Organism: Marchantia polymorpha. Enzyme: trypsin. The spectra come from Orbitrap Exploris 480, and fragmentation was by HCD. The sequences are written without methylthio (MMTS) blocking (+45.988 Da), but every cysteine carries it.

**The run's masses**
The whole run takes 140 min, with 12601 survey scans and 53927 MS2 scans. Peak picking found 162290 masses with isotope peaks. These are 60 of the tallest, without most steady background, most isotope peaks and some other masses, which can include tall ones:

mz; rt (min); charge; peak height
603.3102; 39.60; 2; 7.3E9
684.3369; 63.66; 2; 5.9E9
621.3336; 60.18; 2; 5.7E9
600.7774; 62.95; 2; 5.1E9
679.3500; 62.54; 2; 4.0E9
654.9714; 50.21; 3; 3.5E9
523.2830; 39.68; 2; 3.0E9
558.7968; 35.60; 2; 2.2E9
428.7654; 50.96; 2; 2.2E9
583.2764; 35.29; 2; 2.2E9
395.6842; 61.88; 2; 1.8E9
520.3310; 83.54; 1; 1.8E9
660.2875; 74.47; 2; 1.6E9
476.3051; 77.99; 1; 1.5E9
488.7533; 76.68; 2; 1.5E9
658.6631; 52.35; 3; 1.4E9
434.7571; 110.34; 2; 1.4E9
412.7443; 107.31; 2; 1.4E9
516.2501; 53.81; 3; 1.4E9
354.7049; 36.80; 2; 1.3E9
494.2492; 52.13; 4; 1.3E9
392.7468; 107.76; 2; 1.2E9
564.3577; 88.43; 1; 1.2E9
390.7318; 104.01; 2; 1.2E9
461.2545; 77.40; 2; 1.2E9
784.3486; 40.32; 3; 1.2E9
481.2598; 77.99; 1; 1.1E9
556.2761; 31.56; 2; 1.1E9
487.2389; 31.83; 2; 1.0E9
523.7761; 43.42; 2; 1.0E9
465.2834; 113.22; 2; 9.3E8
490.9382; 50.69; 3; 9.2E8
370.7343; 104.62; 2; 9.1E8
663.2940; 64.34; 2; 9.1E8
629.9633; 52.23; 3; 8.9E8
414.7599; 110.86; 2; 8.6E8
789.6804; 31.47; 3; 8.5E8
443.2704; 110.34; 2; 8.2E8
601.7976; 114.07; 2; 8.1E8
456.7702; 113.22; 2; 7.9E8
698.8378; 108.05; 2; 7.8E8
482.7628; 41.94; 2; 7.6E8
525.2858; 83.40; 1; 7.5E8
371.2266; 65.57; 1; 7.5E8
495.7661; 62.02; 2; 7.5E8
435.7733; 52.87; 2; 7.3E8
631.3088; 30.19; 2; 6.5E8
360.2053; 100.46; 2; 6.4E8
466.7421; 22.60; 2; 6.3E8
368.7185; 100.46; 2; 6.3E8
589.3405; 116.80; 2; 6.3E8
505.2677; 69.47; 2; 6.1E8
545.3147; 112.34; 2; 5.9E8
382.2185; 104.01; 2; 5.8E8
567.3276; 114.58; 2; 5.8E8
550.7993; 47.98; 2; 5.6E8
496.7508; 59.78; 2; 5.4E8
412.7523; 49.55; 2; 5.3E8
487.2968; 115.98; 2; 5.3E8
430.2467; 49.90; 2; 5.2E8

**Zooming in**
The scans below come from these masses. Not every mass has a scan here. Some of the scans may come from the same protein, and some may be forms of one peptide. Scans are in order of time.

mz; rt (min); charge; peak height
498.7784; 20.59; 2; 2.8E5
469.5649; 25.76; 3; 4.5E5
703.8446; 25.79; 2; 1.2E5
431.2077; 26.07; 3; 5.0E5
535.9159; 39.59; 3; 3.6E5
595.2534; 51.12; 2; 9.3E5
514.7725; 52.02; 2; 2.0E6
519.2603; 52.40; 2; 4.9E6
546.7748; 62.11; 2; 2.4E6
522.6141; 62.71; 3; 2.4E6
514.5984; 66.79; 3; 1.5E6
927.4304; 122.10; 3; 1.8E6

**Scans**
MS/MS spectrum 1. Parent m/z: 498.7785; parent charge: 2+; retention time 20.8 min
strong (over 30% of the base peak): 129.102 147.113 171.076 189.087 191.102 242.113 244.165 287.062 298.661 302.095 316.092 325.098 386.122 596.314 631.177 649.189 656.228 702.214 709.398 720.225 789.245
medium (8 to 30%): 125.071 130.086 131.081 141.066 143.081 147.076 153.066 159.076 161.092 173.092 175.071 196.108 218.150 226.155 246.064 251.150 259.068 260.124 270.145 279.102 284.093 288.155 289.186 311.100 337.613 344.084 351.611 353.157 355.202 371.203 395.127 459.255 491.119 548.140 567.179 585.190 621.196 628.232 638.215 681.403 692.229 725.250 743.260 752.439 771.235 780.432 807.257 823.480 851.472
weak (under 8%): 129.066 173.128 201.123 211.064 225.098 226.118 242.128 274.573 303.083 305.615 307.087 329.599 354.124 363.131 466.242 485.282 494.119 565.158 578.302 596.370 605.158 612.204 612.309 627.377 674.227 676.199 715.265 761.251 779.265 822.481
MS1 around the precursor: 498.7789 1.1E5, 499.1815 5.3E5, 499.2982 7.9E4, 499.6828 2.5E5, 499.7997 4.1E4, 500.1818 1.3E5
Identified fragments:
y1+	147.113
y2+	244.165
y4+	459.255
y5+	596.314
y5++	298.661
y6+	709.398
y6++	355.202
y7+	822.481
b2+	175.071
b3+	288.155
y1-H2O+	129.102
y1-NH3+	130.086
y2-H2O+	226.155
y5-H2O+	578.302
b3-H2O+	270.145
a2+	147.076
Interpretation: SSILHSQPK
How sure: 0.50
Other candidates: SSLLHSQPK (0.50)
Source protein: non-specific serine/threonine protein kinase (AXG93_3911s1120, A0A176W319)
Looks chimeric with: VRDPQIAAK [z=2] - y2+ 218.150, y3+ 289.186, b3+ 371.203, y6+ 627.377, b7+ 780.432, b8+ 851.472

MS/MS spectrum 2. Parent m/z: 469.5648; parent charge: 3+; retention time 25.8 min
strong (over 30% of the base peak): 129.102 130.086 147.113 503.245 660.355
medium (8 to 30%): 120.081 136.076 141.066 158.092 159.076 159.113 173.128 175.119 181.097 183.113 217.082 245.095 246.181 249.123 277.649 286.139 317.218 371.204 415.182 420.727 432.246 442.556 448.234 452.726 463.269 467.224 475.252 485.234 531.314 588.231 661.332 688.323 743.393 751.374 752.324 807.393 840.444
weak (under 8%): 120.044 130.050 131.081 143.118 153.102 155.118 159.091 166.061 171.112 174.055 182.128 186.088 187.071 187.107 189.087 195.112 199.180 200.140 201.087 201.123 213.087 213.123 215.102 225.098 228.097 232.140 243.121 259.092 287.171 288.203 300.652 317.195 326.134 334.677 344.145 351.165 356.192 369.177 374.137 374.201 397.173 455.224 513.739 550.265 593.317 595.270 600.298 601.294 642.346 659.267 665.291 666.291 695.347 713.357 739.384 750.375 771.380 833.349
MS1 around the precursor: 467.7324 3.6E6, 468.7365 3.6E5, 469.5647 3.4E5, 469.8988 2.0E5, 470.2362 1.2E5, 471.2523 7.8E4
Identified fragments:
y1+	147.113
y2+	246.181
y3+	317.218
y3++	159.113
y4+	432.246
y5+	531.314
y6+	660.355
y7+	807.393
y8++	452.726
b2+	200.140
b3+	287.171
b4+	374.201
b5+	503.245
b6+	600.298
b6++	300.652
y1-H2O+	129.102
y1-NH3+	130.086
y6-H2O+	642.346
y7-CH4SO+	743.393
y8-CH4SO+	840.444
y8-CH4SO++	420.727
y11-H2O++	595.270
b2-H2O+	182.128
b2-NH3+	183.113
b4-H2O+	356.192
b5-H2O+	485.234
b5-H2O++	243.121
a5+	475.252
prec-CH4SO+++	448.234
internal VDA	286.139
internal EVD-H2O	326.134
internal EVD	344.145
internal EPM[+15.9949]	374.137
internal EVDA	415.182
internal PM[+15.9949]EVD	588.231
internal PM[+15.9949]EVDA	659.267
Interpretation: KASSEPM[+15.9949]EVDAVK
How sure: 0.99
Source protein: peptidylprolyl isomerase (AXG93_2490s1560, A0A176W7I9)

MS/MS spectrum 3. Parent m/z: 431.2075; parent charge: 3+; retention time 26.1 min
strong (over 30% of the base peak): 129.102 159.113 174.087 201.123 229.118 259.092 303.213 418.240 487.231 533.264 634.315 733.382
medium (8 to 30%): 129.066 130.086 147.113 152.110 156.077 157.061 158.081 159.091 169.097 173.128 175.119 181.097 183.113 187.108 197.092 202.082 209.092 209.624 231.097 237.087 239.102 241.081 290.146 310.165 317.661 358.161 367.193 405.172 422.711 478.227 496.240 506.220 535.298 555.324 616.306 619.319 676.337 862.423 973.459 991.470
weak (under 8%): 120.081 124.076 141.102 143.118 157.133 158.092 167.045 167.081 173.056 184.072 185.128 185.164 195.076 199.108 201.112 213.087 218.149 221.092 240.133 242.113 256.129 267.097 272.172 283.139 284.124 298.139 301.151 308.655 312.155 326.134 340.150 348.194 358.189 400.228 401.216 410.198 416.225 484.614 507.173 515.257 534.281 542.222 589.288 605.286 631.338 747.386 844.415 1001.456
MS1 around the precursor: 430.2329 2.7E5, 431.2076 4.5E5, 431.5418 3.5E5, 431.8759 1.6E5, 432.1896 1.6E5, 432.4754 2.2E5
Identified fragments:
y1+	147.113
y2+	303.213
y2++	152.110
y3+	418.240
y3++	209.624
y4+	533.264
y5+	634.315
y5++	317.661
y6+	733.382
y6++	367.193
y7+	862.423
y8+	991.470
y8++	496.240
y10++	589.288
b2+	202.082
b3+	301.151
y1-H2O+	129.102
y1-NH3+	130.086
y3-H2O+	400.228
y3-NH3+	401.216
y3-NH3++	201.112
y4-H2O+	515.257
y5-H2O+	616.306
y5-H2O++	308.655
y6-H2O++	358.189
y7-H2O+	844.415
y7-H2O++	422.711
y8-H2O+	973.459
y8-H2O++	487.231
b2-H2O+	184.072
b3-H2O+	283.139
b3-NH3+	284.124
a2+	174.087
internal SV-CO	159.113
internal SV-H2O	169.097
internal VT-CO	173.128
internal VT-H2O	183.113
internal SV	187.108
internal VT	201.123
internal VE	229.118
internal EE-CO	231.097
internal EE-H2O	241.081
internal EE	259.092
internal VEE-H2O	340.150
internal VEE	358.161
Interpretation: NSVEEVTDDRK
How sure: 0.99
Source protein: peptidylprolyl isomerase (AXG93_2490s1560, A0A176W7I9)

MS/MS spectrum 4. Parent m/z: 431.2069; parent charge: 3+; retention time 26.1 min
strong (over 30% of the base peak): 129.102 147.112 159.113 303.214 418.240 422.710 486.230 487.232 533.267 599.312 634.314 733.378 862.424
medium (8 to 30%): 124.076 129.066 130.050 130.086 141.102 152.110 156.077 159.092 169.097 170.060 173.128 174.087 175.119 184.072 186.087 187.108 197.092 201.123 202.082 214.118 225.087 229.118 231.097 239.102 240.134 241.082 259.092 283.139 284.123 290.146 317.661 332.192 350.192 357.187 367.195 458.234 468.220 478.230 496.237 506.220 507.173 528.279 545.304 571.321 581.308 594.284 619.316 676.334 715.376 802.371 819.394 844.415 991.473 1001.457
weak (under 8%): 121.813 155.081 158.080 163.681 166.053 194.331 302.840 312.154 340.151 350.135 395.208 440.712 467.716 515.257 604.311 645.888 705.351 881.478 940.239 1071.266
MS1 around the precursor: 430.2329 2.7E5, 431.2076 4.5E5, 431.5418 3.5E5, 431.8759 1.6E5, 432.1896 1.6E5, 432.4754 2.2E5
Same precursor as scan 3 and at about the same time. Recurring here: scan 3's y4+, y5+, y5++, y6+, y6++, y7+, y8+ and y8++.
Identified fragments:
y1+	147.112
y2+	303.214
y2++	152.110
y3+	418.240
y4+	533.267
y5+	634.314
y5++	317.661
y6+	733.378
y6++	367.195
y7+	862.424
y8+	991.473
y8++	496.237
b2+	202.082
y1-H2O+	129.102
y1-NH3+	130.086
y4-H2O+	515.257
y6-H2O+	715.376
y7-H2O+	844.415
y7-H2O++	422.710
y8-H2O++	487.232
b2-H2O+	184.072
b3-H2O+	283.139
b3-NH3+	284.123
a2+	174.087
internal SV-CO	159.113
internal SV-H2O	169.097
internal VT-CO	173.128
internal SV	187.108
internal VT	201.123
internal VE	229.118
internal EE-CO	231.097
internal EE-H2O	241.082
internal EE	259.092
Interpretation: NSVEEVTDDRK
How sure: 0.99
Source protein: peptidylprolyl isomerase (AXG93_2490s1560, A0A176W7I9)

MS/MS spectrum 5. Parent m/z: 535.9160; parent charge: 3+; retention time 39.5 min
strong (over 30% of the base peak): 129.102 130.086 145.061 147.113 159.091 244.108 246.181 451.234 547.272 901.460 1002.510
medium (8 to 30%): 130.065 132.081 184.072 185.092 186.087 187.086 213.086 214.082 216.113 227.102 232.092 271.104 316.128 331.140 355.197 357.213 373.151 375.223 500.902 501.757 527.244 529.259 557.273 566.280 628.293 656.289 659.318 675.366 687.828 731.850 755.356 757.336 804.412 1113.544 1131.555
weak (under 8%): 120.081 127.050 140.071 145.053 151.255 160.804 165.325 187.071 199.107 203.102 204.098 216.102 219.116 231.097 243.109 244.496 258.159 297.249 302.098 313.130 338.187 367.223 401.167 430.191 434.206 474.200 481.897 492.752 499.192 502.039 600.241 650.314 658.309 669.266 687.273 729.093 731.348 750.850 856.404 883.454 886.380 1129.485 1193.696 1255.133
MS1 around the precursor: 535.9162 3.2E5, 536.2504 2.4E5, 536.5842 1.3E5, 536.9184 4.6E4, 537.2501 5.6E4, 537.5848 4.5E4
Identified fragments:
y1+	147.113
y2+	246.181
y3+	375.223
y5+	547.272
y6+	675.366
y6++	338.187
y7+	804.412
y8+	901.460
y8++	451.234
y9+	1002.510
y9++	501.757
y10+	1131.555
y10++	566.280
y11++	659.318
y12++	687.828
y13++	731.348
b2+	145.061
b3+	232.092
y1-H2O+	129.102
y1-NH3+	130.086
y3-H2O+	357.213
y5-H2O+	529.259
y8-H2O+	883.454
y9-H2O++	492.752
y10-H2O+	1113.544
y10-H2O++	557.273
y11-H2O++	650.314
y14-H2O++	750.850
b2-H2O+	127.050
b3-H2O+	214.082
b4-H2O+	271.104
b7-H2O+	687.273
a3+	204.098
internal TP	199.107
internal ET-CO	203.102
internal ET-H2O	213.086
internal GW-CO	216.113
internal PE	227.102
internal ET	231.097
internal GW	244.108
internal GDE	302.098
internal SGW-H2O	313.130
internal WE	316.128
internal SGW	331.140
internal PEK	355.197
internal GWE	373.151
internal GDEV	401.167
internal EKGD	430.191
internal GWET	474.200
internal PEKGD	527.244
internal PEKGDE	656.289
immonium W	159.091
y13++ isotope	731.850
Interpretation: SGSGWETPEKGDEVK
How sure: 0.99
Source protein: peptidylprolyl isomerase (AXG93_2490s1560, A0A176W7I9)

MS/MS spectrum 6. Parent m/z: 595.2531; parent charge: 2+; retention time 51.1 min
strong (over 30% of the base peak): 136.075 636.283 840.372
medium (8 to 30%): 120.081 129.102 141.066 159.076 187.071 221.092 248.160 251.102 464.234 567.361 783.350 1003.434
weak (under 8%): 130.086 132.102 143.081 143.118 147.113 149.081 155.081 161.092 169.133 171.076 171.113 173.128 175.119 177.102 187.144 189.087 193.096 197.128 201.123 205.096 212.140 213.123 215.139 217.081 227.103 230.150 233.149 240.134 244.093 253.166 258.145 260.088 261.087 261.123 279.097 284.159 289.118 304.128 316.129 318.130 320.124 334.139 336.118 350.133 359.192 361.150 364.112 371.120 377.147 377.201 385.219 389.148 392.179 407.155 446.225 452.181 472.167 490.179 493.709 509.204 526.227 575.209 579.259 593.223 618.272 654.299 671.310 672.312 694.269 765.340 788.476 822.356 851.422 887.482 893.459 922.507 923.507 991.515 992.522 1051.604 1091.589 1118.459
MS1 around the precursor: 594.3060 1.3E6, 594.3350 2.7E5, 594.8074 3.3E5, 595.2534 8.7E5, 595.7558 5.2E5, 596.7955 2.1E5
Identified fragments:
y1+	147.113
y2+	248.160
y3+	377.201
y4+	464.234
y5+	579.259
y6+	636.283
y7+	783.350
y7++	392.179
y8+	840.372
y9+	1003.434
y10+	1118.459
b2+	187.071
b3+	350.133
b4+	407.155
y1-H2O+	129.102
y1-NH3+	130.086
y2-H2O+	230.150
y3-H2O+	359.192
y4-H2O+	446.225
y6-H2O+	618.272
y7-H2O+	765.340
y8-H2O+	822.356
y9-NH3++	493.709
b4-H2O+	389.148
a2+	159.076
internal GF-CO	177.102
internal SE-CO	189.087
internal YG-CO	193.096
internal GF	205.096
internal SE	217.081
internal YG	221.092
internal DY-CO	251.102
internal GDS	260.088
internal DY	279.097
internal SET	318.130
internal FGD	320.124
internal DYG	336.118
internal GFGD	377.147
immonium F	120.081
immonium Y	136.075
Interpretation: ADYGFGDSETK
How sure: 0.99
Source protein: peptidylprolyl isomerase (AXG93_2490s1560, A0A176W7I9)

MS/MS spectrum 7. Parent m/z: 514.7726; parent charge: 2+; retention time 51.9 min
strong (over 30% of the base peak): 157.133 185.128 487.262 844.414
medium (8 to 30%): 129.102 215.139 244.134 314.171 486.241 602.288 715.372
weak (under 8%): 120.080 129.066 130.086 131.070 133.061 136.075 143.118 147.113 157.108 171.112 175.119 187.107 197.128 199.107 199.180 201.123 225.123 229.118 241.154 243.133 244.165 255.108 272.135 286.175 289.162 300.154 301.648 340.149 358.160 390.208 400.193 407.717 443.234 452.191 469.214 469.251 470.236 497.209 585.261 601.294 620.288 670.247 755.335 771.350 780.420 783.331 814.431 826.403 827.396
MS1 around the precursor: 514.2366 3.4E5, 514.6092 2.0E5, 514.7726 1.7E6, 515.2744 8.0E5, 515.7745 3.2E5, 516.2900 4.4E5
Identified fragments:
y1+	175.119
y2+	289.162
y3+	390.208
y4+	487.262
y4++	244.134
y5+	602.288
y5++	301.648
y6+	715.372
y7+	844.414
b2+	185.128
b3+	314.171
y1-H2O+	157.108
y2-NH3+	272.135
y4-H2O+	469.251
y4-NH3+	470.236
y5-NH3+	585.261
y7-H2O+	826.403
a2+	157.133
a3+	286.175
internal PT-CO	171.112
internal PT	199.107
internal ID-CO	201.123
internal LE-CO	215.139
internal LE-H2O	225.123
internal ID	229.118
internal LE	243.133
internal EID-H2O	340.149
internal EID	358.160
Interpretation: ALEIDPTNR
How sure: 0.99
Source protein: peptidylprolyl isomerase (AXG93_2490s1560, A0A176W7I9)

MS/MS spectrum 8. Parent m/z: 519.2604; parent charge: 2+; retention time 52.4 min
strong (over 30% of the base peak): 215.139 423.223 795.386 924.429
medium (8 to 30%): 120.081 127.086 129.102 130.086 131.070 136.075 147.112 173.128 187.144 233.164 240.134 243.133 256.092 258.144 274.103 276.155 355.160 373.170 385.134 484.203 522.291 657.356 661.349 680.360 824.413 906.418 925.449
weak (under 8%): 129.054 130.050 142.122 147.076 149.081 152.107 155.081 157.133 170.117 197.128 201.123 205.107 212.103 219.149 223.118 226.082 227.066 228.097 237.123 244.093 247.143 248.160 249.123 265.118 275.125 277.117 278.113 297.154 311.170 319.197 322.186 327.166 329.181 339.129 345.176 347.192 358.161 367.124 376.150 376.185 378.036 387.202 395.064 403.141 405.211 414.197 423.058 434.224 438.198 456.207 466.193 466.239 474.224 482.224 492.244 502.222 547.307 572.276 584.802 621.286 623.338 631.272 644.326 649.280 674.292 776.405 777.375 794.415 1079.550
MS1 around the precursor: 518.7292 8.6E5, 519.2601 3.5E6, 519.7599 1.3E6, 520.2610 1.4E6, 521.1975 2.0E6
Identified fragments:
y1+	147.112
y2+	276.155
y3+	423.223
y4+	522.291
y5+	623.338
y6+	680.360
y7+	795.386
y8+	924.429
b2+	243.133
b3+	358.161
y1-H2O+	129.102
y1-NH3+	130.086
y2-H2O+	258.144
y3-H2O+	405.211
y7-H2O+	777.375
y8-H2O+	906.418
a2+	215.139
internal TV-CO	173.128
internal TV	201.123
internal VF-CO	219.149
internal VF	247.143
internal FE-CO	249.123
internal DGT-H2O	256.092
internal DGT	274.103
internal FE	277.117
internal DGTV	373.170
internal VFE	376.185
immonium F	120.081
Interpretation: LEDGTVFEK
How sure: 0.99
Source protein: peptidylprolyl isomerase (AXG93_2490s1560, A0A176W7I9)

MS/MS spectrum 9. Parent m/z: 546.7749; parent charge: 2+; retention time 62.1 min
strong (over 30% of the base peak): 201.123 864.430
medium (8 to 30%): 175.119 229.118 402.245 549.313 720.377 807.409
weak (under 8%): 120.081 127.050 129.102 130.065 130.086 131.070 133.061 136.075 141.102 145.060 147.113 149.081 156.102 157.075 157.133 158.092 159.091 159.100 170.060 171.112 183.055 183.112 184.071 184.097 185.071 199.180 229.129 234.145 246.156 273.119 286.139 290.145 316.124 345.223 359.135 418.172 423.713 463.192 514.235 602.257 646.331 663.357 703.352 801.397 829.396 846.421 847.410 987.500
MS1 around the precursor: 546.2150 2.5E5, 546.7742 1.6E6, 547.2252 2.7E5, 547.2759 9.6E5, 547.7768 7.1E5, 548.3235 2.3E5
Identified fragments:
y1+	175.119
y2+	246.156
y3+	345.223
y4+	402.245
y5+	549.313
y6+	663.357
y7+	720.377
y8+	807.409
y9+	864.430
b2+	229.118
b3+	286.139
y1-NH3+	158.092
y2-NH3+	229.129
y6-NH3+	646.331
y7-NH3+	703.352
y9-H2O+	846.421
y9-H2O++	423.713
a2+	201.123
internal GS-H2O	127.050
internal GS	145.060
internal IG	171.112
internal GSGN	316.124
immonium F	120.081
Interpretation: DIGSGNFGVAR
How sure: 0.99
Source protein: non-specific serine/threonine protein kinase (AXG93_3911s1120, A0A176W319)

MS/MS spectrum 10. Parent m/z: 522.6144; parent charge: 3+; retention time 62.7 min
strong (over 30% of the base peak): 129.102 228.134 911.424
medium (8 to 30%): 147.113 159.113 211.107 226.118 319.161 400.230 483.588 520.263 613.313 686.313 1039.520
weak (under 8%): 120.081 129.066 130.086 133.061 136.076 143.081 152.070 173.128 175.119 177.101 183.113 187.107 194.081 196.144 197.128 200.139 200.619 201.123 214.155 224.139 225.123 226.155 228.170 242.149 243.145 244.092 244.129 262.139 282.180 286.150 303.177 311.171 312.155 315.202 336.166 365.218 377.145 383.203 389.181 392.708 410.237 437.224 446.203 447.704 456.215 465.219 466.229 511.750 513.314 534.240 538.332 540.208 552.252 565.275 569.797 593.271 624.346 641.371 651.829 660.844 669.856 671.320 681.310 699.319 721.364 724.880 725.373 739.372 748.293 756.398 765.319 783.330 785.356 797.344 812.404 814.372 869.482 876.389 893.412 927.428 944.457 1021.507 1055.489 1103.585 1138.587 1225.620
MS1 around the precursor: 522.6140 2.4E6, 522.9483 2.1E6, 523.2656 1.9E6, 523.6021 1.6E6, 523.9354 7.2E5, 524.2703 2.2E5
Identified fragments:
y1+	147.113
y2+	262.139
y3+	319.161
y4+	466.229
y6+	686.313
y7+	814.372
y8+	911.424
y8++	456.215
y9+	1039.520
y9++	520.263
y10+	1138.587
y10++	569.797
y11+	1225.620
y11++	613.313
y12++	669.856
b2+	228.134
b11++	624.346
y1-H2O+	129.102
y1-NH3+	130.086
y2-H2O+	244.129
y7-NH3+	797.344
y8-H2O+	893.412
y8-NH3++	447.704
y9-H2O+	1021.507
y9-NH3++	511.750
y12-H2O++	660.844
y13-H2O++	724.880
y13-NH3++	725.373
b2-NH3+	211.107
b4-H2O+	410.237
a2+	200.139
internal SV-CO	159.113
internal LS-CO	173.128
internal LS-H2O	183.113
internal SV	187.107
internal LS	201.123
internal QL-CO	214.155
internal PQ	226.118
internal KP	226.155
internal VK	228.170
internal QL	242.149
internal SVK	315.202
internal GFGD	377.145
internal PQY	389.181
internal PQYG	446.203
internal PQYGF	593.271
immonium F	120.081
immonium Y	136.076
Interpretation: VQLSVKPQYGFGDK
How sure: 0.99
Source protein: peptidylprolyl isomerase (AXG93_2490s1560, A0A176W7I9)
Looks chimeric with: AANAHSFIDQLPQR [z=3] - b2+ 143.081, y1+ 175.119, y2+ 303.177, y3+ 400.230, b5+ 465.219, y4+ 513.314, b6+ 552.252, y5+ 641.371, b7+ 699.319, y6+ 756.398, b8+ 812.404, y7+ 869.482, b9+ 927.428, b10+ 1055.489, y9+ 1103.585

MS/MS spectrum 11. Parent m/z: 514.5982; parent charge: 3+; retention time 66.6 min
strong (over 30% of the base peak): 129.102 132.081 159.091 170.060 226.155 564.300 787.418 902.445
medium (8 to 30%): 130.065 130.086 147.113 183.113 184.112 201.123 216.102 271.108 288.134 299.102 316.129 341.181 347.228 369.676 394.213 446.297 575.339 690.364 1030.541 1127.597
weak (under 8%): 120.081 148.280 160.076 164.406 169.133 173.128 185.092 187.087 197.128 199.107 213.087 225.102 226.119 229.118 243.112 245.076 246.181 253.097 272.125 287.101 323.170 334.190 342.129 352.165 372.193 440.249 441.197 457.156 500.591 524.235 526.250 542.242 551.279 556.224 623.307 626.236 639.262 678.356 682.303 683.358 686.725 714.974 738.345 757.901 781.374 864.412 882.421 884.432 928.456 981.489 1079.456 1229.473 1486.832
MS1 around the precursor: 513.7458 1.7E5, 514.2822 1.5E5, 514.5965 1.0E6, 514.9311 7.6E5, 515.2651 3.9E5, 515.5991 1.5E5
Identified fragments:
y1+	147.113
y2+	246.181
y3+	347.228
y4+	446.297
y5+	575.339
y6+	690.364
y7+	787.418
y7++	394.213
y8+	902.445
y9+	1030.541
y10+	1127.597
y10++	564.300
y12++	678.356
b2+	316.129
y1-H2O+	129.102
y1-NH3+	130.086
y8-H2O+	884.432
b6-NH3+	738.345
b6-NH3++	369.676
a2+	288.134
internal VP-CO	169.133
internal VT-CO	173.128
internal VT-H2O	183.113
internal DP-CO	185.092
internal VP	197.128
internal VT	201.123
internal DP	213.087
internal PK	226.155
internal EV	229.118
internal DE	245.076
internal PKD	341.181
internal PDE	342.129
internal VPKD	440.249
internal PDEV	441.197
internal DPDE	457.156
internal PDEVT	542.242
internal PKDPDE	682.303
immonium W	159.091
Interpretation: WEVPKDPDEVTVK
How sure: 0.99
Source protein: peptidylprolyl isomerase (AXG93_2490s1560, A0A176W7I9)

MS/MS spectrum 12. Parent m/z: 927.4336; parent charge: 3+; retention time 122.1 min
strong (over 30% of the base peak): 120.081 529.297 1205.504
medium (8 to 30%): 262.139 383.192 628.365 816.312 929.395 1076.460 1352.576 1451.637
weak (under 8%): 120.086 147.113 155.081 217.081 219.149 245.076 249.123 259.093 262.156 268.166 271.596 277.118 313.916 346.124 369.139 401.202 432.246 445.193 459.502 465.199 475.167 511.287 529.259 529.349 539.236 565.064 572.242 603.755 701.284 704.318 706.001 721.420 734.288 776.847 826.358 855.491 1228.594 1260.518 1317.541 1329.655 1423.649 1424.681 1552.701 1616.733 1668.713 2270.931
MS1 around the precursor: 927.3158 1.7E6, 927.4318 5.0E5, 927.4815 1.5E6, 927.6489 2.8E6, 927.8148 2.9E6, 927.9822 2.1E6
Identified fragments:
y1+	147.113
y2+	262.139
y4+	432.246
y5+	529.297
y6+	628.365
y8+	855.491
y11+	1228.594
y12+	1329.655
b5+	572.242
b6+	701.284
b7+	816.312
b8+	929.395
b8++	465.199
b9+	1076.460
b10+	1205.504
b11+	1352.576
b12+	1451.637
b13+	1552.701
b13++	776.847
y5-H2O+	511.287
a12+	1423.649
internal PG	155.081
internal TD	217.081
internal DE	245.076
internal FE-CO	249.123
internal EE	259.093
internal PGL	268.166
internal FE	277.118
internal TDE	346.124
internal PGLD	383.192
internal VTDE	445.193
internal TDEE	475.167
immonium F	120.081
Interpretation: RGQDDEDLFEFVTDEEQVVPGLDK
How sure: 0.99
Source protein: peptidylprolyl isomerase (AXG93_2490s1560, A0A176W7I9)

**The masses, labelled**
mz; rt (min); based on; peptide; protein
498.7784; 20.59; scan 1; SSILHSQPK (I or L uncertain); non-specific serine/threonine protein kinase (A0A176W319)
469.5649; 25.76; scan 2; KASSEPM[+15.9949]EVDAVK; peptidylprolyl isomerase (A0A176W7I9)
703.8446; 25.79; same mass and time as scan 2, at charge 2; KASSEPM[+15.9949]EVDAVK; peptidylprolyl isomerase (A0A176W7I9)
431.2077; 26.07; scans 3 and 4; NSVEEVTDDRK; peptidylprolyl isomerase (A0A176W7I9)
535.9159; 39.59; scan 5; SGSGWETPEKGDEVK; peptidylprolyl isomerase (A0A176W7I9)
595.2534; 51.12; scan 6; ADYGFGDSETK; peptidylprolyl isomerase (A0A176W7I9)
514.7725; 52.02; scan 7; ALEIDPTNR; peptidylprolyl isomerase (A0A176W7I9)
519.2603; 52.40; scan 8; LEDGTVFEK; peptidylprolyl isomerase (A0A176W7I9)
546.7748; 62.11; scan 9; DIGSGNFGVAR; non-specific serine/threonine protein kinase (A0A176W319)
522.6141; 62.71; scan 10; VQLSVKPQYGFGDK; peptidylprolyl isomerase (A0A176W7I9)
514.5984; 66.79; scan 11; WEVPKDPDEVTVK; peptidylprolyl isomerase (A0A176W7I9)
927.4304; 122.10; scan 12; RGQDDEDLFEFVTDEEQVVPGLDK; peptidylprolyl isomerase (A0A176W7I9)

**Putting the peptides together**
- Scans 1 and 9: 2 peptides of non-specific serine/threonine protein kinase (AXG93_3911s1120, A0A176W319). These scans cover residues 17-27 and 181-189 of its 373 residues.
- Scans 2, 3, 4, 5, 6, 7, 8, 10, 11 and 12: 9 peptides of peptidylprolyl isomerase (AXG93_2490s1560, A0A176W7I9). These scans cover residues 52-66, 172-184, 229-242, 269-279, 308-340, 357-367, 515-523 and 563-575 of its 579 residues.